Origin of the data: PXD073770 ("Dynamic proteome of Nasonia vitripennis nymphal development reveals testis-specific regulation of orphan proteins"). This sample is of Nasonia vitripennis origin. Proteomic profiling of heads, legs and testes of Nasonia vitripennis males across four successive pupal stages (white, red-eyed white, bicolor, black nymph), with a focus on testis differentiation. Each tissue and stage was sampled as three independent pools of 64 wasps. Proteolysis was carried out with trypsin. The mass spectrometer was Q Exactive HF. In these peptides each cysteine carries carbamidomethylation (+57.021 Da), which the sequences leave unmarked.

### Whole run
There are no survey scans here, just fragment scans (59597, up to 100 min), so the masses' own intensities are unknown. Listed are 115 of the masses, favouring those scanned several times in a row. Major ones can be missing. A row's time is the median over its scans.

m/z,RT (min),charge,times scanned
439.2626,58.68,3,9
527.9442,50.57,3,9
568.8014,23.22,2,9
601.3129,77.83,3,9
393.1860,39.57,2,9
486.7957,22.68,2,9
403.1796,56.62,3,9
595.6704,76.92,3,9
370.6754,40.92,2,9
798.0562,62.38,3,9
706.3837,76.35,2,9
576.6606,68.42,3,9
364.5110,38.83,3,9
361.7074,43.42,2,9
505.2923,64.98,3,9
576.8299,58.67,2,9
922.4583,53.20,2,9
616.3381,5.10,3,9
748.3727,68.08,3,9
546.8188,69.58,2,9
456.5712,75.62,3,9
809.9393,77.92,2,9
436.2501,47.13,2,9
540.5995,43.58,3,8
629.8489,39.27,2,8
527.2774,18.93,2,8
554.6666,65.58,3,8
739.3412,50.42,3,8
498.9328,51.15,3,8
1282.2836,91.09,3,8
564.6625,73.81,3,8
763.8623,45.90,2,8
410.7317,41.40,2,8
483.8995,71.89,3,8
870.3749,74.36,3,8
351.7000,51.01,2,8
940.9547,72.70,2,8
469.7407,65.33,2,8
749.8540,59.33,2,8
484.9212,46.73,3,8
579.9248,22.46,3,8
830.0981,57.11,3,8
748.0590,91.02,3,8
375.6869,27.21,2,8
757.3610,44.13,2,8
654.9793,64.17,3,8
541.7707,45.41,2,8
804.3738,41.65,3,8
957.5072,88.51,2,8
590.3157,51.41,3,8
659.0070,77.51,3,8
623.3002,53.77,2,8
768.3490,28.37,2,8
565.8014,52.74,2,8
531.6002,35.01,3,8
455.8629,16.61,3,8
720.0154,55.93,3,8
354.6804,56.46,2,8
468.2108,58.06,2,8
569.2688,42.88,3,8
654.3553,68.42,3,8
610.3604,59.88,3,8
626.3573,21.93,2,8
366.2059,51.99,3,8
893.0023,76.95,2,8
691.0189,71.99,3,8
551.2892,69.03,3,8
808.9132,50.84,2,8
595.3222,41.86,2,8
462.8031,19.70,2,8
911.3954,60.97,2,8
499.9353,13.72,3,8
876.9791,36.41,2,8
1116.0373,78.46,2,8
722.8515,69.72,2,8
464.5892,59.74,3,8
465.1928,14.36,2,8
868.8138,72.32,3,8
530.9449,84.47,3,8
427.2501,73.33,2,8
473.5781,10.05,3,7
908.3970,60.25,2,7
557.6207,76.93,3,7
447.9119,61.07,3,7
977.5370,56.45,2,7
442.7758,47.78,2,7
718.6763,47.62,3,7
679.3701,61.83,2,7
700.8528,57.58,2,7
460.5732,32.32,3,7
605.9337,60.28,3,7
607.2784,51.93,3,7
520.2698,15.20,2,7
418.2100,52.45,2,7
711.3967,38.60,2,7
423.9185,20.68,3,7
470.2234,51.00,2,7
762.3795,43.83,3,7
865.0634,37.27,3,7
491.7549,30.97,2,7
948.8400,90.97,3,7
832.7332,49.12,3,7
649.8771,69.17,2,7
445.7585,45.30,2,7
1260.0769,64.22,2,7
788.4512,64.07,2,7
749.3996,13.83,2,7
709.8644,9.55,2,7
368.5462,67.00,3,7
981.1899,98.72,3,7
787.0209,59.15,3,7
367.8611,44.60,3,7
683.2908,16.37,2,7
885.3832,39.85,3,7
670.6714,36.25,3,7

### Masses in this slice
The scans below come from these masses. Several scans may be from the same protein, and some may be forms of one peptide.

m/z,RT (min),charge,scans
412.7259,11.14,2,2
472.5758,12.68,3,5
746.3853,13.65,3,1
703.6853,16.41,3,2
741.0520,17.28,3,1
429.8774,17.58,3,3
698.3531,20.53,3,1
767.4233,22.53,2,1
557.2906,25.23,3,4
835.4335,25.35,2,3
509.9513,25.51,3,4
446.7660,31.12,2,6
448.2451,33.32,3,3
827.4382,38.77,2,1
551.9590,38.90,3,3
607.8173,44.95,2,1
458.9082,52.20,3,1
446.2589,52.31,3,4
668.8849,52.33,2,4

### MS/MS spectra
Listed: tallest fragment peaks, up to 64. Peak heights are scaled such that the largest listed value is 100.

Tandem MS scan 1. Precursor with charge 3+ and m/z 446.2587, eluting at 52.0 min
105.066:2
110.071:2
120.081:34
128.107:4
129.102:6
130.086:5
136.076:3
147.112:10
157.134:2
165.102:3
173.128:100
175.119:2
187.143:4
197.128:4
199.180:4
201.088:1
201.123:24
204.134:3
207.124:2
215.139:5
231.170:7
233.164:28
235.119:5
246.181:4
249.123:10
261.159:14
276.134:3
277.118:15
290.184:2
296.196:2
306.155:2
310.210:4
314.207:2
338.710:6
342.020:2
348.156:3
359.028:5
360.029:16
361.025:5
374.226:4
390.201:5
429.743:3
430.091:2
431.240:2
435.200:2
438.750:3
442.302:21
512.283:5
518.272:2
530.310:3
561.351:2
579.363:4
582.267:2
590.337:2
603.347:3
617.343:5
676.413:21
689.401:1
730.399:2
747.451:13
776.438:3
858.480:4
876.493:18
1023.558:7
Likeliest peptide: SIIFEAPHPVVK
Probability correct: 0.99
Peak assignments: 147.112 [y_1 +K]; 246.181 [y_2 +V]; 173.128 [y_3^2 +V]; 442.302 [y_4 +P]; 579.363 [y_5 +H]; 290.184 [y_5^2]; 676.413 [y_6 +P]; 338.710 [y_6^2]; 747.451 [y_7 +A]; 374.226 [y_7^2]; 876.493 [y_8 +E]; 438.750 [y_8^2]; 1023.558 [y_9 +F]; 512.283 [y_9^2]; 201.123 [b_2 +SI]; 314.207 [b_3 +I]; 129.102 [y_1-H2O]; 130.086 [y_1-NH3]; 858.480 [y_8-H2O]; 429.743 [y_8-H2O^2]; 296.196 [b_3-H2O]; 197.128 [internal PV]; 201.088 [internal EA]; 207.124 [internal PH-CO]; 233.164 [internal IF-CO]; 235.119 [internal PH]; 249.123 [internal FE-CO]; 261.159 [internal IF]; 277.118 [internal FE]; 306.155 [internal APH]; 348.156 [internal FEA]; 390.201 [internal IFE]; 431.240 [internal PHPV]; 435.200 [internal EAPH]; 530.310 [internal PHPVV]; 110.071 [imm. H]; 120.081 [imm. F]

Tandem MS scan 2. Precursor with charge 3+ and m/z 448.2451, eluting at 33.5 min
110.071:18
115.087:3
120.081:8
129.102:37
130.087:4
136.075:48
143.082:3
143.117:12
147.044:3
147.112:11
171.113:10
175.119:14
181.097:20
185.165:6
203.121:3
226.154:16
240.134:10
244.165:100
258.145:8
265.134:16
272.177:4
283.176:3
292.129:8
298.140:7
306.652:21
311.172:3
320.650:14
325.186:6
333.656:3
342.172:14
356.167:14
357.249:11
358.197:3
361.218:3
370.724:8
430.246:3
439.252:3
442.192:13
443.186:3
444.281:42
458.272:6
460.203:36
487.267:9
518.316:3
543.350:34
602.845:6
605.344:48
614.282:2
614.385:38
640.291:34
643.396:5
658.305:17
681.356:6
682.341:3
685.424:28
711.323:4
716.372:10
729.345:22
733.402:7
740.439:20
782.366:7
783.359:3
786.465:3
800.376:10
Likeliest peptide: KEDSPTAAVSLPK
Probability correct: 0.99
Peak assignments: 147.112 [y_1 +K]; 244.165 [y_2 +P]; 357.249 [y_3 +L]; 444.281 [y_4 +S]; 543.350 [y_5 +V]; 272.177 [y_5^2]; 614.385 [y_6 +A]; 685.424 [y_7 +A]; 786.465 [y_8 +T]; 258.145 [b_2 +KE]; 460.203 [b_4 +DS]; 658.305 [b_6 +PT]; 729.345 [b_7 +A]; 800.376 [b_8 +A]; 129.102 [y_1-H2O]; 130.087 [y_1-NH3]; 226.154 [y_2-H2O]; 240.134 [b_2-H2O]; 442.192 [b_4-H2O]; 640.291 [b_6-H2O]; 320.650 [b_6-H2O^2]; 711.323 [b_7-H2O]; 356.167 [b_7-H2O^2]; 782.366 [b_8-H2O]; 783.359 [b_8-NH3]; 115.087 [internal AA-CO]; 143.082 [internal AA]; 143.117 [internal AV-CO]; 171.113 [internal AV]

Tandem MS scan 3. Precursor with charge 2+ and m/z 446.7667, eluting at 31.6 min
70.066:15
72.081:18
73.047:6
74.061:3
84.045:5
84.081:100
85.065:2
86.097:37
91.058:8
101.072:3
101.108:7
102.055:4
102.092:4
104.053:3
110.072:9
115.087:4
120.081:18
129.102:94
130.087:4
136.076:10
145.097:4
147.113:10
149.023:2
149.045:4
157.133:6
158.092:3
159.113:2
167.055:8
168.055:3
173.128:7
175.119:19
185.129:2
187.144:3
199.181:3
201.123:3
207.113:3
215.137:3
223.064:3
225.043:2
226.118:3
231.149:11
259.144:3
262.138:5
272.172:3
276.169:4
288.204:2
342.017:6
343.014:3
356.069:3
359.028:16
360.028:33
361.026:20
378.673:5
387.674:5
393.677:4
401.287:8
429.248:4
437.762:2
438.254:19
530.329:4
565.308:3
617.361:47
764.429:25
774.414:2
Likeliest peptide: KFSELIR
Probability correct: 0.99
Peak assignments: 175.119 [y_1 +R]; 288.204 [y_2 +I]; 401.287 [y_3 +L]; 530.329 [y_4 +E]; 617.361 [y_5 +S]; 764.429 [y_6 +F]; 276.169 [b_2 +KF]; 158.092 [y_1-NH3]; 259.144 [b_2-NH3]; 101.108 [a_1]; 437.762 [precursor-H2O^2]; 438.254 [precursor-NH3^2]; 84.045 [imm. E-H2O]; 84.081 [imm. K-NH3]; 86.097 [imm. L/I]; 102.055 [imm. E]; 120.081 [imm. F]

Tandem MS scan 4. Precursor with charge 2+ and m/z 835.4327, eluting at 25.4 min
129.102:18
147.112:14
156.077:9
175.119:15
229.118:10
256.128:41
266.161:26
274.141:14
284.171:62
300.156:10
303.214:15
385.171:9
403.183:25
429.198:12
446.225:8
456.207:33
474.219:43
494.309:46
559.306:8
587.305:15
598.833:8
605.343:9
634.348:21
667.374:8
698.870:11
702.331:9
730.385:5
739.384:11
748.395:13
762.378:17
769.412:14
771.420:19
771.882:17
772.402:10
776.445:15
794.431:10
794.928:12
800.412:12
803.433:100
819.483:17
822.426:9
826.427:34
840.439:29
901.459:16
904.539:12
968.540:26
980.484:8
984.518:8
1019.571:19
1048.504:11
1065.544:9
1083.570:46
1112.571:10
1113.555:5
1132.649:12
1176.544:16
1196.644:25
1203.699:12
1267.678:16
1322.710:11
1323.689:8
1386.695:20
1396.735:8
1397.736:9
Likeliest peptide: SSVEAIDKAM[+15.9949]QPIHK
Probability correct: 0.99
Peak assignments: 147.112 [y_1 +K]; 284.171 [y_2 +H]; 494.309 [y_4 +PI]; 769.412 [y_6 +M[+15.9949]Q]; 840.439 [y_7 +A]; 968.540 [y_8 +K]; 1083.570 [y_9 +D]; 1196.644 [y_10 +I]; 598.833 [y_10^2]; 1267.678 [y_11 +A]; 634.348 [y_11^2]; 1396.735 [y_12 +E]; 698.870 [y_12^2]; 748.395 [y_13^2 +V]; 274.141 [b_3 +SSV]; 403.183 [b_4 +E]; 474.219 [b_5 +A]; 587.305 [b_6 +I]; 702.331 [b_7 +D]; 901.459 [b_9 +KA]; 1048.504 [b_10 +M[+15.9949]]; 1176.544 [b_11 +Q]; 1386.695 [b_13 +PI]; 762.378 [b_14^2 +H]; 129.102 [y_1-H2O]; 266.161 [y_2-H2O]; 605.343 [y_5-NH3]; 776.445 [y_7-CH4SO]; 904.539 [y_8-CH4SO]; 1019.571 [y_9-CH4SO]; 1065.544 [y_9-H2O]; 1132.649 [y_10-CH4SO]; 739.384 [y_13-H2O^2]; 256.128 [b_3-H2O]; 385.171 [b_4-H2O]; 456.207 [b_5-H2O]; 446.225 [a_5]; 559.306 [a_6]; 803.433 [precursor-CH4SO^2]; 826.427 [precursor-H2O^2]; 229.118 [internal VE]; 300.156 [internal VEA]; 429.198 [internal EAID]; 1397.736 [y_12 13C]

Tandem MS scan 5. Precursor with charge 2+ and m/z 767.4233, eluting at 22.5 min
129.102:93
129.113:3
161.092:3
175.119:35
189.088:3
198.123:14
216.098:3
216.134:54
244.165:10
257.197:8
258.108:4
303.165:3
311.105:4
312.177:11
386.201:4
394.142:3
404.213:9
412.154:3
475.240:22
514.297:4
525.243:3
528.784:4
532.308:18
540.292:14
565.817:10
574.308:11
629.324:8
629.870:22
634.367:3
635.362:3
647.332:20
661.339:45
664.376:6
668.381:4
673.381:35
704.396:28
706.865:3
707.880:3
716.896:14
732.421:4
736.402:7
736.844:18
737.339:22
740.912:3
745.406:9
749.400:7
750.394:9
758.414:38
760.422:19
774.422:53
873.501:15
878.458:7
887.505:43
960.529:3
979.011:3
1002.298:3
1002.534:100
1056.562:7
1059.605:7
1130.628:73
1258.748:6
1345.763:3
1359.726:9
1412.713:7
Likeliest peptide: TSSKKDILSVYHR
Probability correct: 0.99
Peak assignments: 175.119 [y_1 +R]; 312.177 [y_2 +H]; 475.240 [y_3 +Y]; 574.308 [y_4 +V]; 661.339 [y_5 +S]; 774.422 [y_6 +L]; 887.505 [y_7 +I]; 1002.534 [y_8 +D]; 1130.628 [y_9 +K]; 565.817 [y_9^2]; 629.870 [y_10^2 +K]; 1345.763 [y_11 +S]; 673.381 [y_11^2]; 716.896 [y_12^2 +S]; 189.088 [b_2 +TS]; 404.213 [b_4 +SK]; 532.308 [b_5 +K]; 647.332 [b_6 +D]; 760.422 [b_7 +I]; 873.501 [b_8 +L]; 960.529 [b_9 +S]; 1059.605 [b_10 +V]; 1359.726 [b_12 +YH]; 664.376 [y_11-H2O^2]; 258.108 [b_3-H2O]; 386.201 [b_4-H2O]; 514.297 [b_5-H2O]; 629.324 [b_6-H2O]; 161.092 [a_2]; 732.421 [a_7]; 758.414 [precursor-H2O^2]; 198.123 [internal SK-H2O]; 216.134 [internal SK]; 257.197 [internal KK]; 303.165 [internal SSK]; 129.113 [imm. R]

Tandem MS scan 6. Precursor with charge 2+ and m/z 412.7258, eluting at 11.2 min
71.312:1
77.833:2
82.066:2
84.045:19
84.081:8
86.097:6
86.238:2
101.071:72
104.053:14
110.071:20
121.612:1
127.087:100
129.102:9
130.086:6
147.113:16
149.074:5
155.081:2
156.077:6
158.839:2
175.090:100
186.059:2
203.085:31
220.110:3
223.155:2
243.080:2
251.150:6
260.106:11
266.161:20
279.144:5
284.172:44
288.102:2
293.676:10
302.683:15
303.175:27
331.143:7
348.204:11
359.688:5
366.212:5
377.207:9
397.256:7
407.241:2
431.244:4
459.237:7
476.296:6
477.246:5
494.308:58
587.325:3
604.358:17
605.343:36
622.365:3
Compared with scan 4, the neutral mass is about 845.41 Da lighter. Shared peaks include that scan's y_1, y_2 and y_4. Shifted by that mass: scan 4's b_10 to 203.085 (b_2 here).
Likeliest peptide: AMQPIHK
Probability correct: 0.99
Peak assignments: 147.113 [y_1 +K]; 284.172 [y_2 +H]; 397.256 [y_3 +I]; 494.308 [y_4 +P]; 622.365 [y_5 +Q]; 377.207 [y_6^2 +M]; 203.085 [b_2 +AM]; 331.143 [b_3 +Q]; 129.102 [y_1-H2O]; 130.086 [y_1-NH3]; 266.161 [y_2-H2O]; 476.296 [y_4-H2O]; 605.343 [y_5-NH3]; 303.175 [y_5-NH3^2]; 175.090 [a_2]; 223.155 [internal IH-CO]; 251.150 [internal IH]; 260.106 [internal MQ]; 348.204 [internal PIH]; 84.045 [imm. Q-NH3]; 84.081 [imm. K-NH3]; 86.097 [imm. L/I]; 101.071 [imm. Q]; 104.053 [imm. M]; 110.071 [imm. H]

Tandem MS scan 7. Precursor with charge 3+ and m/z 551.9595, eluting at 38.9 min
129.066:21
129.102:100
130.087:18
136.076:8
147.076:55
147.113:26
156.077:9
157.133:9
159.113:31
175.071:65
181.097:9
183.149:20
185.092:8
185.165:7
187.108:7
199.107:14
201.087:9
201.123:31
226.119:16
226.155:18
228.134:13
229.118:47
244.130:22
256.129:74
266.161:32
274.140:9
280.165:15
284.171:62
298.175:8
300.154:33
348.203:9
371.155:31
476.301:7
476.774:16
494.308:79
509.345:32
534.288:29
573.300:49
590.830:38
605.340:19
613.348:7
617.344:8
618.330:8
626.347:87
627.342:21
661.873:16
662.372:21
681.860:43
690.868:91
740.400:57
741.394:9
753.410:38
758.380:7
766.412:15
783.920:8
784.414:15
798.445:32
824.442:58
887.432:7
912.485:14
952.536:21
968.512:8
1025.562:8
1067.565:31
Against scan 4, the neutral mass is about 15.99 Da lighter. Shared peaks include that scan's b_3, y_1, y_2 and y_4. Shifted by that mass, divided by the ion's charge: that scan's y_6 to 753.410, y_7 to 824.442, y_8 to 952.536, y_9 to 1067.565, y_10^2 to 590.830.
Likeliest peptide: SSVEAIDKAMQPIHK
Probability correct: 0.99
Peak assignments: 147.113 [y_1 +K]; 284.171 [y_2 +H]; 494.308 [y_4 +PI]; 753.410 [y_6 +MQ]; 824.442 [y_7 +A]; 952.536 [y_8 +K]; 476.774 [y_8^2]; 1067.565 [y_9 +D]; 534.288 [y_9^2]; 590.830 [y_10^2 +I]; 626.347 [y_11^2 +A]; 690.868 [y_12^2 +E]; 740.400 [y_13^2 +V]; 783.920 [y_14^2 +S]; 175.071 [b_2 +SS]; 274.140 [b_3 +V]; 129.102 [y_1-H2O]; 130.087 [y_1-NH3]; 266.161 [y_2-H2O]; 476.301 [y_4-H2O]; 605.340 [y_5-NH3]; 617.344 [y_11-H2O^2]; 681.860 [y_12-H2O^2]; 256.129 [b_3-H2O]; 147.076 [a_2]; 159.113 [internal SV-CO]; 187.108 [internal SV]; 201.087 [internal EA]; 201.123 [internal VE-CO]; 226.119 [internal QP]; 229.118 [internal VE]; 244.130 [internal DK]; 300.154 [internal VEA]; 348.203 [internal PIH]

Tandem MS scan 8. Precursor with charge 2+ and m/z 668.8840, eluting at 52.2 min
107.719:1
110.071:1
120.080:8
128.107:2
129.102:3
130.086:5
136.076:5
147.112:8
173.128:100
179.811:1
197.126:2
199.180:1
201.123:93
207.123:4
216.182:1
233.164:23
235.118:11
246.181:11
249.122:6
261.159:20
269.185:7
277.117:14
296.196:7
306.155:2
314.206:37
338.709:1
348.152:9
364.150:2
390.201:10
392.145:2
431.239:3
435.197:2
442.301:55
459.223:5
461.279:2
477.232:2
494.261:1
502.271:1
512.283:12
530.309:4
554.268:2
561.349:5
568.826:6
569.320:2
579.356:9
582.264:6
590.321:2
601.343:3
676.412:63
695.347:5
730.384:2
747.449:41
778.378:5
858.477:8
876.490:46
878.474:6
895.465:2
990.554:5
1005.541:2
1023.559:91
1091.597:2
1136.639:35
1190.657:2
The same neutral mass as scan 1, at another charge and at about the same time. The peaks in common include that scan's y_4, y_5, y_6, y_6^2, y_7, y_8, y_9 and y_9^2.
Likeliest peptide: SIIFEAPHPVVK
Probability correct: 0.99
Peak assignments: 147.112 [y_1 +K]; 246.181 [y_2 +V]; 442.301 [y_4 +PV]; 579.356 [y_5 +H]; 676.412 [y_6 +P]; 338.709 [y_6^2]; 747.449 [y_7 +A]; 876.490 [y_8 +E]; 1023.559 [y_9 +F]; 512.283 [y_9^2]; 1136.639 [y_10 +I]; 568.826 [y_10^2]; 201.123 [b_2 +SI]; 314.206 [b_3 +I]; 461.279 [b_4 +F]; 590.321 [b_5 +E]; 895.465 [b_8 +APH]; 1190.657 [b_11 +PVV]; 129.102 [y_1-H2O]; 130.086 [y_1-NH3]; 858.477 [y_8-H2O]; 1005.541 [y_9-H2O]; 296.196 [b_3-H2O]; 173.128 [a_2]; 197.126 [internal PV]; 207.123 [internal PH-CO]; 233.164 [internal IF-CO]; 235.118 [internal PH]; 249.122 [internal FE-CO]; 261.159 [internal IF]; 277.117 [internal FE]; 306.155 [internal APH]; 348.152 [internal FEA]; 390.201 [internal IFE]; 431.239 [internal PHPV]; 435.197 [internal EAPH]; 530.309 [internal PHPVV]; 110.071 [imm. H]; 120.080 [imm. F]

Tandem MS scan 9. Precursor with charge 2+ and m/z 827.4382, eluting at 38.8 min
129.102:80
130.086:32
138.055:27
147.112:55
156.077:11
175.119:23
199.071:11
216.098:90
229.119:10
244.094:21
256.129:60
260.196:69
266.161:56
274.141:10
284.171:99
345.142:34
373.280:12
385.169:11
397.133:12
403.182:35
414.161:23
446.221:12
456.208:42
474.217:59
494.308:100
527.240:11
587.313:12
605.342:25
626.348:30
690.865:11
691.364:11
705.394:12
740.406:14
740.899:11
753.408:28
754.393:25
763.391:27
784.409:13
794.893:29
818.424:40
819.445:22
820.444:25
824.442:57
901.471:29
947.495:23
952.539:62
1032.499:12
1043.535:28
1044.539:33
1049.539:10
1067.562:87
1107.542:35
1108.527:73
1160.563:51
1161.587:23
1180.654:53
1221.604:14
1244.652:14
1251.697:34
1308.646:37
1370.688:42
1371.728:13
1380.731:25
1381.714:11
The same neutral mass as scan 7, at another charge and at about the same time. Shared peaks include scan 7's y_4, y_6, y_7, y_8, y_9, y_11^2, y_12^2 and y_13^2.
Likeliest peptide: SSVEAIDKAMQPIHK
Probability correct: 0.99
Peak assignments: 147.112 [y_1 +K]; 284.171 [y_2 +H]; 494.308 [y_4 +PI]; 753.408 [y_6 +MQ]; 824.442 [y_7 +A]; 952.539 [y_8 +K]; 1067.562 [y_9 +D]; 1180.654 [y_10 +I]; 1251.697 [y_11 +A]; 626.348 [y_11^2]; 1380.731 [y_12 +E]; 690.865 [y_12^2]; 740.406 [y_13^2 +V]; 274.141 [b_3 +SSV]; 403.182 [b_4 +E]; 474.217 [b_5 +A]; 587.313 [b_6 +I]; 901.471 [b_9 +DKA]; 1032.499 [b_10 +M]; 1160.563 [b_11 +Q]; 1370.688 [b_13 +PI]; 754.393 [b_14^2 +H]; 129.102 [y_1-H2O]; 130.086 [y_1-NH3]; 266.161 [y_2-H2O]; 605.342 [y_5-NH3]; 1049.539 [y_9-H2O]; 256.129 [b_3-H2O]; 385.169 [b_4-H2O]; 456.208 [b_5-H2O]; 446.221 [a_5]; 818.424 [precursor-H2O^2]; 229.119 [internal VE]; 691.364 [y_12^2 13C]
Likely co-fragmented peptide: TNESLCQNNM[+15.9949]AILK (2+, m/z 826.39): 216.098 [b_2]; 260.196 [y_2]; 345.142 [b_3]; 373.280 [y_3]; 705.394 [y_6]; 819.445 [y_7]; 947.495 [y_8]

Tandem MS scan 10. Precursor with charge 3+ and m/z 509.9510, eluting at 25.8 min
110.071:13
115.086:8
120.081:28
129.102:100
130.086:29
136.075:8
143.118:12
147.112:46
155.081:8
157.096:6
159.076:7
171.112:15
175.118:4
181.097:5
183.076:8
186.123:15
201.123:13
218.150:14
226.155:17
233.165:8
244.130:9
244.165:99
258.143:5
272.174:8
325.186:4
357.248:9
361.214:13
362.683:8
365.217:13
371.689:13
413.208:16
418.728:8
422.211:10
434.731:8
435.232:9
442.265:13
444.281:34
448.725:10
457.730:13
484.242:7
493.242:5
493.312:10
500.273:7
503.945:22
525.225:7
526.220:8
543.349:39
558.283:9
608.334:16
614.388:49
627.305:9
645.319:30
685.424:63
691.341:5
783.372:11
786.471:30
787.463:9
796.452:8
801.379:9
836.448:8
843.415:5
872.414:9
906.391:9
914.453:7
Compared with scan 2, the neutral mass is about 185.12 Da heavier. The peaks in common include that scan's y_2, y_3, y_4, y_5, y_5^2, y_6, y_7 and y_8. Moved by the same mass: scan 2's b_4 to 645.319 (b_6 here), b_6 to 843.415 (b_8 here), b_7 to 914.453 (b_9 here).
Likeliest peptide: GKKEDSPTAAVSLPK
Probability correct: 0.99
Peak assignments: 147.112 [y_1 +K]; 244.165 [y_2 +P]; 357.248 [y_3 +L]; 444.281 [y_4 +S]; 543.349 [y_5 +V]; 272.174 [y_5^2]; 614.388 [y_6 +A]; 685.424 [y_7 +A]; 786.471 [y_8 +T]; 442.265 [y_9^2 +P]; 186.123 [b_2 +GK]; 558.283 [b_5 +KED]; 645.319 [b_6 +S]; 371.689 [b_7^2 +P]; 843.415 [b_8 +T]; 422.211 [b_8^2]; 914.453 [b_9 +A]; 457.730 [b_9^2]; 493.242 [b_10^2 +A]; 129.102 [y_1-H2O]; 130.086 [y_1-NH3]; 226.155 [y_2-H2O]; 627.305 [b_6-H2O]; 362.683 [b_7-H2O^2]; 413.208 [b_8-H2O^2]; 448.725 [b_9-H2O^2]; 484.242 [b_10-H2O^2]; 503.945 [precursor-H2O^3]; 143.118 [internal AV-CO]; 171.112 [internal AV]; 201.123 [internal SL]; 244.130 [internal TAA]; 258.143 [internal KE]

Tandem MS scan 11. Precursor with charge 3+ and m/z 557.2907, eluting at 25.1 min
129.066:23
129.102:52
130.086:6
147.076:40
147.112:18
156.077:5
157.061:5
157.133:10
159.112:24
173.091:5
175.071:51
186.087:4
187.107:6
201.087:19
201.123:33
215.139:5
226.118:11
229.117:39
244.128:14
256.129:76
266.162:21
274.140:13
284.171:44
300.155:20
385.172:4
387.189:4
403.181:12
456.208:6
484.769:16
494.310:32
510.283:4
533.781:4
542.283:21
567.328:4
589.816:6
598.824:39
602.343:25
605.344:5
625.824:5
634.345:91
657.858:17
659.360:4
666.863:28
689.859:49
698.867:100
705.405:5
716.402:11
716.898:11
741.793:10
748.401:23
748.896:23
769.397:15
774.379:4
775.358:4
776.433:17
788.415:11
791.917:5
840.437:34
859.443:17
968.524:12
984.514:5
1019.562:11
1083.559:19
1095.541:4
Same neutral mass as scan 4, in a different charge state and at about the same time. Recurring here: that scan's y_6, y_7, y_8, y_9, y_10^2, y_11^2, y_12^2 and y_13^2.
Likeliest peptide: SSVEAIDKAM[+15.9949]QPIHK
Probability correct: 0.99
Peak assignments: 147.112 [y_1 +K]; 284.171 [y_2 +H]; 494.310 [y_4 +PI]; 769.397 [y_6 +M[+15.9949]Q]; 840.437 [y_7 +A]; 968.524 [y_8 +K]; 484.769 [y_8^2]; 1083.559 [y_9 +D]; 542.283 [y_9^2]; 598.824 [y_10^2 +I]; 634.345 [y_11^2 +A]; 698.867 [y_12^2 +E]; 748.401 [y_13^2 +V]; 791.917 [y_14^2 +S]; 175.071 [b_2 +SS]; 274.140 [b_3 +V]; 403.181 [b_4 +E]; 129.102 [y_1-H2O]; 130.086 [y_1-NH3]; 266.162 [y_2-H2O]; 605.344 [y_5-NH3]; 705.405 [y_6-CH4SO]; 1019.562 [y_9-CH4SO]; 510.283 [y_9-CH4SO^2]; 589.816 [y_10-H2O^2]; 602.343 [y_11-CH4SO^2]; 625.824 [y_11-NH3^2]; 666.863 [y_12-CH4SO^2]; 689.859 [y_12-H2O^2]; 716.402 [y_13-CH4SO^2]; 157.061 [b_2-H2O]; 256.129 [b_3-H2O]; 385.172 [b_4-H2O]; 456.208 [b_5-H2O]; 147.076 [a_2]; 159.112 [internal SV-CO]; 173.091 [internal EA-CO]; 187.107 [internal SV]; 201.087 [internal EA]; 201.123 [internal VE-CO]; 226.118 [internal QP]; 229.117 [internal VE]; 244.128 [internal DK]; 300.155 [internal VEA]; 387.189 [internal SVEA]; 716.898 [y_13-CH4SO^2 13C]; 748.896 [y_13^2 13C]

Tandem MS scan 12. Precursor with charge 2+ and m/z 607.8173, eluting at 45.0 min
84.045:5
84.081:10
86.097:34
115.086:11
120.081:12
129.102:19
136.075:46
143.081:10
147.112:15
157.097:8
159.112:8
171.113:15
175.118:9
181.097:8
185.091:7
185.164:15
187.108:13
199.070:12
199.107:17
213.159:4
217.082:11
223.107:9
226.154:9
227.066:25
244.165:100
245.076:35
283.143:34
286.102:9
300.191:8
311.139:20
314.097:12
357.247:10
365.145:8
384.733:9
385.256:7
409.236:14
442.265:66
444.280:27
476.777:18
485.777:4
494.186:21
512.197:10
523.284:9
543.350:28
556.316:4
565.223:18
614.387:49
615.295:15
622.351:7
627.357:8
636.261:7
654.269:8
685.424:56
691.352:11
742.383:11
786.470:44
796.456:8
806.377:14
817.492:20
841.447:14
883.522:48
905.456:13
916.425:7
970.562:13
Compared with scan 2, this peptide measures about 128.09 Da lighter. Recurring here: that scan's y_1, y_2, y_3, y_4, y_5, y_6, y_7 and y_8.
Likeliest peptide: EDSPTAAVSLPK
Probability correct: 0.99
Peak assignments: 147.112 [y_1 +K]; 244.165 [y_2 +P]; 357.247 [y_3 +L]; 444.280 [y_4 +S]; 543.350 [y_5 +V]; 614.387 [y_6 +A]; 685.424 [y_7 +A]; 786.470 [y_8 +T]; 883.522 [y_9 +P]; 442.265 [y_9^2]; 970.562 [y_10 +S]; 485.777 [y_10^2]; 245.076 [b_2 +ED]; 129.102 [y_1-H2O]; 226.154 [y_2-H2O]; 384.733 [y_8-H2O^2]; 476.777 [y_10-H2O^2]; 227.066 [b_2-H2O]; 314.097 [b_3-H2O]; 512.197 [b_5-H2O]; 654.269 [b_7-H2O]; 217.082 [a_2]; 115.086 [internal AA-CO]; 143.081 [internal AA]; 157.097 [internal SP-CO]; 159.112 [internal VS-CO]; 171.113 [internal AV]; 181.097 [internal PT-H2O]; 185.091 [internal SP]; 187.108 [internal VS]; 199.107 [internal PT]; 300.191 [internal VSL]; 84.045 [imm. E-H2O]; 84.081 [imm. K-NH3]; 86.097 [imm. L/I]

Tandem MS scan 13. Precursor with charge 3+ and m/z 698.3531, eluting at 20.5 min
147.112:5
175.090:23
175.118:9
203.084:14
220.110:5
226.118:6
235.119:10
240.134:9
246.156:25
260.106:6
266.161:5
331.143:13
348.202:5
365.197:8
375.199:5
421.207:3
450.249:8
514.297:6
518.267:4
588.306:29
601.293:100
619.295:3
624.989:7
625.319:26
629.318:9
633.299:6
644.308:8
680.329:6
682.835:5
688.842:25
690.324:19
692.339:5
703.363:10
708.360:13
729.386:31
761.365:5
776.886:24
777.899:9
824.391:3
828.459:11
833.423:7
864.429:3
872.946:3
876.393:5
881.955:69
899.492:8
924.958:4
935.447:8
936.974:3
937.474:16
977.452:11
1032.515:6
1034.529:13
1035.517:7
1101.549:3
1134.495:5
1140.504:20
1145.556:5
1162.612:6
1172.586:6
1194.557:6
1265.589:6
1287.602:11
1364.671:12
Likeliest peptide: AMQPIHKDASDAVKPEEAR
Probability correct: 0.99
Peak assignments: 175.118 [y_1 +R]; 246.156 [y_2 +A]; 375.199 [y_3 +E]; 601.293 [y_5 +PE]; 729.386 [y_6 +K]; 365.197 [y_6^2]; 828.459 [y_7 +V]; 899.492 [y_8 +A]; 450.249 [y_8^2]; 1101.549 [y_10 +SD]; 1172.586 [y_11 +A]; 1287.602 [y_12 +D]; 644.308 [y_12^2]; 708.360 [y_13^2 +K]; 776.886 [y_14^2 +H]; 833.423 [y_15^2 +I]; 881.955 [y_16^2 +P]; 588.306 [y_16^3]; 203.084 [b_2 +AM]; 331.143 [b_3 +Q]; 1194.557 [b_11]; 1265.589 [b_12 +A]; 633.299 [b_12^2]; 682.835 [b_13^2 +V]; 872.946 [y_16-H2O^2]; 936.974 [y_17-H2O^2]; 937.474 [y_17-NH3^2]; 175.090 [a_2]; 226.118 [internal QP]; 260.106 [internal MQ]; 266.161 [internal HK]; 348.202 [internal PIH]
Likely co-fragmented peptide: EKYTDEEELNK (2+, m/z 699.33): 147.112 [y_1]; 421.207 [b_3]; 761.365 [y_6]; 876.393 [y_7]; 1140.504 [y_9]

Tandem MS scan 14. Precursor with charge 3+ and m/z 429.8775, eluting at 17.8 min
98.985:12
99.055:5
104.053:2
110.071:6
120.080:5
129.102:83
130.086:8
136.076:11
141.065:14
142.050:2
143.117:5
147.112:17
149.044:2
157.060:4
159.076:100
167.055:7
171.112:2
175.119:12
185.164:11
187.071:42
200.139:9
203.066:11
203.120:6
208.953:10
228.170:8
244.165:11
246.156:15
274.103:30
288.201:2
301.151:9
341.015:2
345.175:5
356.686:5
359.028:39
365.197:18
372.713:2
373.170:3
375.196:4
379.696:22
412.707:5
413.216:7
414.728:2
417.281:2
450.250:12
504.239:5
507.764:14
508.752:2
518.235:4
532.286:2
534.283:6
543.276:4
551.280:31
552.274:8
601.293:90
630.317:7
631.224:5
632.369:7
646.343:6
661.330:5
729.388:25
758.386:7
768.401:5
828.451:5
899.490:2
Relative to scan 13, this peptide measures about 805.43 Da lighter. The peaks in common include scan 13's y_2, y_3, y_5, y_6, y_6^2, y_7, y_8 and y_8^2.
Likeliest peptide: DASDAVKPEEAR
Probability correct: 0.99
Peak assignments: 175.119 [y_1 +R]; 246.156 [y_2 +A]; 375.196 [y_3 +E]; 504.239 [y_4 +E]; 601.293 [y_5 +P]; 301.151 [y_5^2]; 729.388 [y_6 +K]; 365.197 [y_6^2]; 828.451 [y_7 +V]; 414.728 [y_7^2]; 899.490 [y_8 +A]; 450.250 [y_8^2]; 507.764 [y_9^2 +D]; 551.280 [y_10^2 +S]; 187.071 [b_2 +DA]; 274.103 [b_3 +S]; 356.686 [y_6-NH3^2]; 159.076 [a_2]; 143.117 [internal AV-CO]; 171.112 [internal AV]; 203.066 [internal SD]; 228.170 [internal VK]; 373.170 [internal SDAV]

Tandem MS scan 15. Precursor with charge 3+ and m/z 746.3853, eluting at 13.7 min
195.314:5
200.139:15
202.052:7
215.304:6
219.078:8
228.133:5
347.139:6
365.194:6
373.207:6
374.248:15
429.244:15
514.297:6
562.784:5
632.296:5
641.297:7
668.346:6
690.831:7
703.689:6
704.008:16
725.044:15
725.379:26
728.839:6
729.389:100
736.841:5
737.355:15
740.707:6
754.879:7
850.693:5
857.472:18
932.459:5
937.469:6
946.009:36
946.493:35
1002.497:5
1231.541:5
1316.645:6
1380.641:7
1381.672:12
Likeliest peptide: AM[+15.9949]QPIHKDASDAVKPEEARK
Probability correct: 0.90
Peak assignments: 374.248 [y_3 +ARK]; 729.389 [y_6 +PEE]; 365.194 [y_6^2]; 857.472 [y_7 +K]; 429.244 [y_7^2]; 514.297 [y_9^2 +AV]; 946.009 [y_17^2]; 219.078 [b_2 +AM[+15.9949]]; 347.139 [b_3 +Q]; 937.469 [b_8]; 641.297 [b_12^2]; 1380.641 [b_13 +V]; 690.831 [b_13^2]; 754.879 [b_14^2 +K]; 932.459 [b_17^2 +PEE]; 632.296 [b_12-H2O^2]; 725.044 [precursor-CH4SO^3]; 740.707 [precursor-NH3^3]; 725.379 [precursor-CH4SO^3 13C]

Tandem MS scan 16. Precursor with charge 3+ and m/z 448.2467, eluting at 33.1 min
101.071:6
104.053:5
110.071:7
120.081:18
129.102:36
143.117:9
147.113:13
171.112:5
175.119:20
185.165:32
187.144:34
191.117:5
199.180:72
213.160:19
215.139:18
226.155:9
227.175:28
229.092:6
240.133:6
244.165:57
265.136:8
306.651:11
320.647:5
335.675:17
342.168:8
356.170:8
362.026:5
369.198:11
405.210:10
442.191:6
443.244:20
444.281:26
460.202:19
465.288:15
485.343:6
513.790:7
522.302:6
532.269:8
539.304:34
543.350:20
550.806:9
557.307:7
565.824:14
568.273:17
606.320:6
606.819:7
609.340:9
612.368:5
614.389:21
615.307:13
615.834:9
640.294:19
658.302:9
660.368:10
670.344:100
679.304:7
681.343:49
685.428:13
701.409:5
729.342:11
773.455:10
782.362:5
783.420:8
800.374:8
Same precursor as scan 2 and at about the same time. The peaks in common include that scan's b_7, b_8, y_1, y_2, y_4, y_5, y_6 and y_7.
Likeliest peptide: KEDSPTAAVSLPK
Probability correct: 0.99
Peak assignments: 147.113 [y_1 +K]; 244.165 [y_2 +P]; 444.281 [y_4 +SL]; 543.350 [y_5 +V]; 614.389 [y_6 +A]; 685.428 [y_7 +A]; 460.202 [b_4]; 658.302 [b_6 +PT]; 729.342 [b_7 +A]; 800.374 [b_8 +A]; 129.102 [y_1-H2O]; 226.155 [y_2-H2O]; 240.133 [b_2-H2O]; 442.191 [b_4-H2O]; 640.294 [b_6-H2O]; 320.647 [b_6-H2O^2]; 356.170 [b_7-H2O^2]; 782.362 [b_8-H2O]

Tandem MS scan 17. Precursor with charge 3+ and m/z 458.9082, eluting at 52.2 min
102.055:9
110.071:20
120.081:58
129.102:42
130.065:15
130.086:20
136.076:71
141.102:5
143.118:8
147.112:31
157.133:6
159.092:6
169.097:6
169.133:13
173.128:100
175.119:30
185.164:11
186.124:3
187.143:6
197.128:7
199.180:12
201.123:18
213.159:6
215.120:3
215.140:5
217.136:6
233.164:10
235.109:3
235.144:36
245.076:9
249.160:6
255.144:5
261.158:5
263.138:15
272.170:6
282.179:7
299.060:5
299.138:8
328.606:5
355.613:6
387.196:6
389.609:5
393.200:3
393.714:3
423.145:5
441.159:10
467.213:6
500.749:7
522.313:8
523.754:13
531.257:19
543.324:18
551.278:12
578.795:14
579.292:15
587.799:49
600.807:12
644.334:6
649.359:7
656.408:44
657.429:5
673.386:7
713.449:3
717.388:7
Against scan 1, this peptide measures about 37.95 Da heavier. The peaks in common include that scan's b_2, y_1 and y_3^2. Moved by the same mass, divided by the ion's charge: scan 1's y_9^2 to 531.257.
Likeliest peptide: SIIFEAPHPVVK and a calcium ion in place of two protons (+37.947 Da), position not fixed by the fragments
Probability correct: 0.90
Peak assignments: 147.112 [y_1 +K]; 173.128 [y_3^2 +VV]; 531.257 [y_9^2]; 587.799 [y_10^2 +I]; 644.334 [y_11^2 +I]; 201.123 [b_2 +SI]; 467.213 [b_8^2]; 129.102 [y_1-H2O]; 130.086 [y_1-NH3]; 578.795 [y_10-H2O^2]; 110.071 [imm. H]; 120.081 [imm. F]; 579.292 [y_10-H2O^2 13C]

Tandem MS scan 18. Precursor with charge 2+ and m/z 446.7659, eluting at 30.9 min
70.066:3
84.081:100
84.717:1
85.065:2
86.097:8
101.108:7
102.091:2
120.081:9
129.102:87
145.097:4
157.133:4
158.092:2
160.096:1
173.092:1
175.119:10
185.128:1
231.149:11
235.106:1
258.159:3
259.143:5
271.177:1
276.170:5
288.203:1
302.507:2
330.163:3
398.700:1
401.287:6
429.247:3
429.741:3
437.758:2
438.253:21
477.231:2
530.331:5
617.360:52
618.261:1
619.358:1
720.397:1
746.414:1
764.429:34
Same precursor as scan 3. Recurring here: that scan's b_2, y_1, y_2, y_3, y_4, y_5 and y_6.
Likeliest peptide: KFSELIR
Probability correct: 0.99
Peak assignments: 175.119 [y_1 +R]; 288.203 [y_2 +I]; 401.287 [y_3 +L]; 530.331 [y_4 +E]; 617.360 [y_5 +S]; 764.429 [y_6 +F]; 276.170 [b_2 +KF]; 158.092 [y_1-NH3]; 271.177 [y_2-NH3]; 746.414 [y_6-H2O]; 258.159 [b_2-H2O]; 259.143 [b_2-NH3]; 101.108 [a_1]; 437.758 [precursor-H2O^2]; 438.253 [precursor-NH3^2]; 235.106 [internal FS]; 330.163 [internal SEL]; 477.231 [internal FSEL]; 84.081 [imm. K-NH3]; 86.097 [imm. L/I]; 120.081 [imm. F]

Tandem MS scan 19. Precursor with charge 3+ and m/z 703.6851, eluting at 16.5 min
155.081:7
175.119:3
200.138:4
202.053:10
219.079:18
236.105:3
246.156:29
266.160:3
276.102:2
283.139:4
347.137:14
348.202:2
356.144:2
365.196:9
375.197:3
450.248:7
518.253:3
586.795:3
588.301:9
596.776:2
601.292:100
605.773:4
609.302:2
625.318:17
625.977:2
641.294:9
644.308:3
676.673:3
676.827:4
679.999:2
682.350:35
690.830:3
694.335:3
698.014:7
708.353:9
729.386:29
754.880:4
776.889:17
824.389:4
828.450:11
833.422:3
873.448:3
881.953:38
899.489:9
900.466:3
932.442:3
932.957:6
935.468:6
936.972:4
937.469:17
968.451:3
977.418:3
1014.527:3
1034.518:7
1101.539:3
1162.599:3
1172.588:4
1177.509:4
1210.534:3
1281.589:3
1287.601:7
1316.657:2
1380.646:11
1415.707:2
Against scan 13, this peptide measures about 16.00 Da heavier. Recurring here: that scan's y_11, y_12, y_12^2, y_13^2, y_14^2, y_15^2, y_16^2 and y_16^3. Moved by the same mass, divided by the ion's charge: scan 13's b_2 to 219.079, b_3 to 347.137, b_11 to 1210.534, b_12 to 1281.589, b_12^2 to 641.294.
Likeliest peptide: AM[+15.9949]QPIHKDASDAVKPEEAR
Probability correct: 0.99
Peak assignments: 175.119 [y_1 +R]; 246.156 [y_2 +A]; 375.197 [y_3 +E]; 601.292 [y_5 +PE]; 729.386 [y_6 +K]; 365.196 [y_6^2]; 828.450 [y_7 +V]; 899.489 [y_8 +A]; 450.248 [y_8^2]; 1014.527 [y_9 +D]; 1101.539 [y_10 +S]; 1172.588 [y_11 +A]; 586.795 [y_11^2]; 1287.601 [y_12 +D]; 644.308 [y_12^2]; 1415.707 [y_13 +K]; 708.353 [y_13^2]; 776.889 [y_14^2 +H]; 833.422 [y_15^2 +I]; 881.953 [y_16^2 +P]; 588.301 [y_16^3]; 679.999 [y_18^3 +M[+15.9949]Q]; 219.079 [b_2 +AM[+15.9949]]; 347.137 [b_3 +Q]; 694.335 [b_6 +PIH]; 937.469 [b_8 +KD]; 1210.534 [b_11 +ASD]; 605.773 [b_11^2]; 1281.589 [b_12 +A]; 641.294 [b_12^2]; 1380.646 [b_13 +V]; 690.830 [b_13^2]; 754.880 [b_14^2 +K]; 932.442 [b_17^2 +PEE]; 873.448 [y_16-NH3^2]; 936.972 [y_17-H2O^2]; 155.081 [b_2-CH4SO]; 283.139 [b_3-CH4SO]; 596.776 [b_11-H2O^2]; 1316.657 [b_13-CH4SO]; 682.350 [precursor-CH4SO^3]; 698.014 [precursor-NH3^3]; 266.160 [internal HK]; 276.102 [internal M[+15.9949]Q]; 348.202 [internal PIH]; 356.144 [internal PEE]

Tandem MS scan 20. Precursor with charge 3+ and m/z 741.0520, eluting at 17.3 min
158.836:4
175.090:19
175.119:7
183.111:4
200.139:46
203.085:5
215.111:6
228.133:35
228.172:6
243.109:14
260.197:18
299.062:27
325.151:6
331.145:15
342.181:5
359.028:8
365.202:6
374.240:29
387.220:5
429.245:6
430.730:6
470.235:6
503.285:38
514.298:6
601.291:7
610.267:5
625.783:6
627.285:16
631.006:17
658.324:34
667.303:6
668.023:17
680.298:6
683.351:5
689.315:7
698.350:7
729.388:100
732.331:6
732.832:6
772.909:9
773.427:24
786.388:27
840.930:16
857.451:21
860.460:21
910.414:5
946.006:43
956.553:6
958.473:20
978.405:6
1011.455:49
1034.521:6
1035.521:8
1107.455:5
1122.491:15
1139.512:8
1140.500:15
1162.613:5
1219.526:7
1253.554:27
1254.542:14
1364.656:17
Against scan 15, this peptide measures about 16.00 Da lighter. The peaks in common include scan 15's y_6, y_6^2, y_7^2, y_9^2 and y_17^2. Moved by the same mass: scan 15's b_2 to 203.085, b_3 to 331.145, b_13 to 1364.656.
Likeliest peptide: AMQPIHKDASDAVKPEEARK
Probability correct: 0.90
Peak assignments: 503.285 [y_4]; 729.388 [y_6 +PE]; 365.202 [y_6^2]; 429.245 [y_7^2 +K]; 956.553 [y_8 +V]; 514.298 [y_9^2 +A]; 840.930 [y_15^2]; 946.006 [y_17^2 +PI]; 631.006 [y_17^3]; 203.085 [b_2 +AM]; 331.145 [b_3 +Q]; 1364.656 [b_13]; 175.090 [a_2]

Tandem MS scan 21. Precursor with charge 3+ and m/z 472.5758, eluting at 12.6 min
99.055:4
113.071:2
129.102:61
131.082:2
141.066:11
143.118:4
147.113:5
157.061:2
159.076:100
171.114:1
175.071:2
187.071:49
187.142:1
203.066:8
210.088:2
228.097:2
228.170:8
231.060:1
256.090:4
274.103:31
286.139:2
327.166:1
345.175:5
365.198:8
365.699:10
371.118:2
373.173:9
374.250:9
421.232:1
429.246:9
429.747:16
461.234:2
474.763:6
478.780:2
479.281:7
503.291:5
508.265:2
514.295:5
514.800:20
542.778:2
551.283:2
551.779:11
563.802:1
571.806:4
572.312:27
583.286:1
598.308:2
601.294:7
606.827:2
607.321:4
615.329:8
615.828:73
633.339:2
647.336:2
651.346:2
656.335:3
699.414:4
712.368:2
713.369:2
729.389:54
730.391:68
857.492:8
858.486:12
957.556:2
Relative to scan 14, this peptide measures about 128.09 Da heavier. Recurring here: scan 14's b_2 and b_3. Shifted by that mass, divided by the ion's charge: scan 14's y_2 to 374.250 (y_3 here), y_3 to 503.291 (y_4 here), y_5 to 729.389 (y_6 here), y_5^2 to 365.198 (y_6^2 here), y_6 to 857.492 (y_7 here).
Likeliest peptide: DASDAVKPEEARK
Probability correct: 0.99
Peak assignments: 147.113 [y_1 +K]; 374.250 [y_3 +AR]; 503.291 [y_4 +E]; 729.389 [y_6 +PE]; 365.198 [y_6^2]; 857.492 [y_7 +K]; 429.246 [y_7^2]; 478.780 [y_8^2 +V]; 514.295 [y_9^2 +A]; 571.806 [y_10^2 +D]; 615.329 [y_11^2 +S]; 187.071 [b_2 +DA]; 274.103 [b_3 +S]; 129.102 [y_1-H2O]; 712.368 [y_6-NH3]; 256.090 [b_3-H2O]; 371.118 [b_4-H2O]; 159.076 [a_2]; 143.118 [internal AV-CO]; 171.114 [internal AV]; 175.071 [internal SD-CO]; 203.066 [internal SD]; 228.170 [internal VK]; 286.139 [internal DAV]; 373.173 [internal SDAV]; 583.286 [internal PEEAR]

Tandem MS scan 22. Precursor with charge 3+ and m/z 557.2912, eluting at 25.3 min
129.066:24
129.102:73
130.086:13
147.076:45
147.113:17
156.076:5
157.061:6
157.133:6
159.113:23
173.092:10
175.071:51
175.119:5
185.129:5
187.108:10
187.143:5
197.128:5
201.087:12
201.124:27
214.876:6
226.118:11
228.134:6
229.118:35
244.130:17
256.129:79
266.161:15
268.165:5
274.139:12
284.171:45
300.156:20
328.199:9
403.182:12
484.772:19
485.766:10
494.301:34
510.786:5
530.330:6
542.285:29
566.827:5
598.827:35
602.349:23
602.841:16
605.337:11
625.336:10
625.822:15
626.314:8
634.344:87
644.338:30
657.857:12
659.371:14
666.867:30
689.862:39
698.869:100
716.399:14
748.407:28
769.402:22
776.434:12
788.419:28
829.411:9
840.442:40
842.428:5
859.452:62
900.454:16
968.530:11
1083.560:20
Same neutral mass as scan 4, at another charge and at about the same time. The peaks in common include that scan's y_6, y_7, y_8, y_9, y_10^2, y_11^2, y_12^2 and y_13^2.
Likeliest peptide: SSVEAIDKAM[+15.9949]QPIHK
Probability correct: 0.99
Peak assignments: 147.113 [y_1 +K]; 284.171 [y_2 +H]; 769.402 [y_6]; 840.442 [y_7 +A]; 968.530 [y_8 +K]; 484.772 [y_8^2]; 1083.560 [y_9 +D]; 542.285 [y_9^2]; 598.827 [y_10^2 +I]; 634.344 [y_11^2 +A]; 698.869 [y_12^2 +E]; 748.407 [y_13^2 +V]; 175.071 [b_2 +SS]; 274.139 [b_3 +V]; 403.182 [b_4 +E]; 129.102 [y_1-H2O]; 130.086 [y_1-NH3]; 266.161 [y_2-H2O]; 605.337 [y_5-NH3]; 566.827 [y_10-CH4SO^2]; 602.349 [y_11-CH4SO^2]; 625.336 [y_11-H2O^2]; 666.867 [y_12-CH4SO^2]; 689.862 [y_12-H2O^2]; 716.399 [y_13-CH4SO^2]; 157.061 [b_2-H2O]; 256.129 [b_3-H2O]; 147.076 [a_2]; 157.133 [internal AI-CO]; 159.113 [internal SV-CO]; 173.092 [internal EA-CO]; 185.129 [internal AI]; 187.108 [internal SV]; 201.087 [internal EA]; 201.124 [internal VE-CO]; 226.118 [internal QP]; 229.118 [internal VE]; 244.130 [internal DK]; 300.156 [internal VEA]

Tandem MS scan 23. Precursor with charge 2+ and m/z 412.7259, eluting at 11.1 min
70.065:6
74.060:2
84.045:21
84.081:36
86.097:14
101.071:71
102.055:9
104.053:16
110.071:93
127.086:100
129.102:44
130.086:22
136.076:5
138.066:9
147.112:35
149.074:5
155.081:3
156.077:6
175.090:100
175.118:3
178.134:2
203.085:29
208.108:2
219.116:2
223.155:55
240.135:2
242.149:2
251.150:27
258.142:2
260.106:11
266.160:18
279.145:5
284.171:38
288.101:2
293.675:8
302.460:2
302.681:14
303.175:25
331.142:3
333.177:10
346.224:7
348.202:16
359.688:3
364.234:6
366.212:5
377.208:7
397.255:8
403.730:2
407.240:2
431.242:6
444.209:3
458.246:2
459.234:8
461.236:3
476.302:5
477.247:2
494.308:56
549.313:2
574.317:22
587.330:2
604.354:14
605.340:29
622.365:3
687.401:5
The same precursor as scan 6 and at about the same time. The peaks in common include that scan's b_2, b_3, y_1, y_2, y_3, y_4, y_5 and y_6^2.
Likeliest peptide: AMQPIHK
Probability correct: 0.99
Peak assignments: 147.112 [y_1 +K]; 284.171 [y_2 +H]; 397.255 [y_3 +I]; 494.308 [y_4 +P]; 622.365 [y_5 +Q]; 377.208 [y_6^2 +M]; 203.085 [b_2 +AM]; 331.142 [b_3 +Q]; 129.102 [y_1-H2O]; 130.086 [y_1-NH3]; 266.160 [y_2-H2O]; 605.340 [y_5-NH3]; 303.175 [y_5-NH3^2]; 175.090 [a_2]; 223.155 [internal IH-CO]; 251.150 [internal IH]; 260.106 [internal MQ]; 348.202 [internal PIH]; 70.065 [imm. P]; 84.045 [imm. Q-NH3]; 84.081 [imm. K-NH3]; 86.097 [imm. L/I]; 101.071 [imm. Q]; 104.053 [imm. M]; 110.071 [imm. H]

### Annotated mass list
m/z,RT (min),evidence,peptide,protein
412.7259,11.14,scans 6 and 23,AMQPIHK,Apolipophorins (A0A7M7G5E8)
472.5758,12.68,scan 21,DASDAVKPEEARK,Apolipophorins (A0A7M7G5E8)
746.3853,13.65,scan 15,AM[+15.9949]QPIHKDASDAVKPEEARK,Apolipophorins (A0A7M7G5E8)
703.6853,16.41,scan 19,AM[+15.9949]QPIHKDASDAVKPEEAR,Apolipophorins (A0A7M7G5E8)
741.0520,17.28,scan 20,AMQPIHKDASDAVKPEEARK,Apolipophorins (A0A7M7G5E8)
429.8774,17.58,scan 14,DASDAVKPEEAR,Apolipophorins (A0A7M7G5E8)
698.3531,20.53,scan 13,AMQPIHKDASDAVKPEEAR,Apolipophorins (A0A7M7G5E8)
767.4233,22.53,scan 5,TSSKKDILSVYHR,Apolipophorins (A0A7M7G5E8)
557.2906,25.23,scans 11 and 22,SSVEAIDKAM[+15.9949]QPIHK,Apolipophorins (A0A7M7G5E8)
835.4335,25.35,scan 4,SSVEAIDKAM[+15.9949]QPIHK,Apolipophorins (A0A7M7G5E8)
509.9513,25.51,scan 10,GKKEDSPTAAVSLPK,Apolipophorins (A0A7M7G5E8)
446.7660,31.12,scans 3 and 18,KFSELIR,Apolipophorins (A0A7M7G5E8)
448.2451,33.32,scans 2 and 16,KEDSPTAAVSLPK,Apolipophorins (A0A7M7G5E8)
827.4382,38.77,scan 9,SSVEAIDKAMQPIHK,Apolipophorins (A0A7M7G5E8)
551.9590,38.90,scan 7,SSVEAIDKAMQPIHK,Apolipophorins (A0A7M7G5E8)
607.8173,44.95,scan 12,EDSPTAAVSLPK,Apolipophorins (A0A7M7G5E8)
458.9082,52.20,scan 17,SIIFEAPHPVVK with a calcium ion in place of two protons (+37.947 Da) (unlocalised),Apolipophorins (A0A7M7G5E8)
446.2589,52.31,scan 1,SIIFEAPHPVVK,Apolipophorins (A0A7M7G5E8)
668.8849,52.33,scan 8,SIIFEAPHPVVK,Apolipophorins (A0A7M7G5E8)

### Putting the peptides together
- Scans 1, 2, 3, 4, 5, 6, 7, 8, 9, 10, 11, 12, 13, 14, 15, 16, 17, 18, 19, 20, 21, 22 and 23: 12 peptides of Apolipophorins (100120378, A0A7M7G5E8). These scans cover residues 264-324 and 328-340 of its 3385 residues.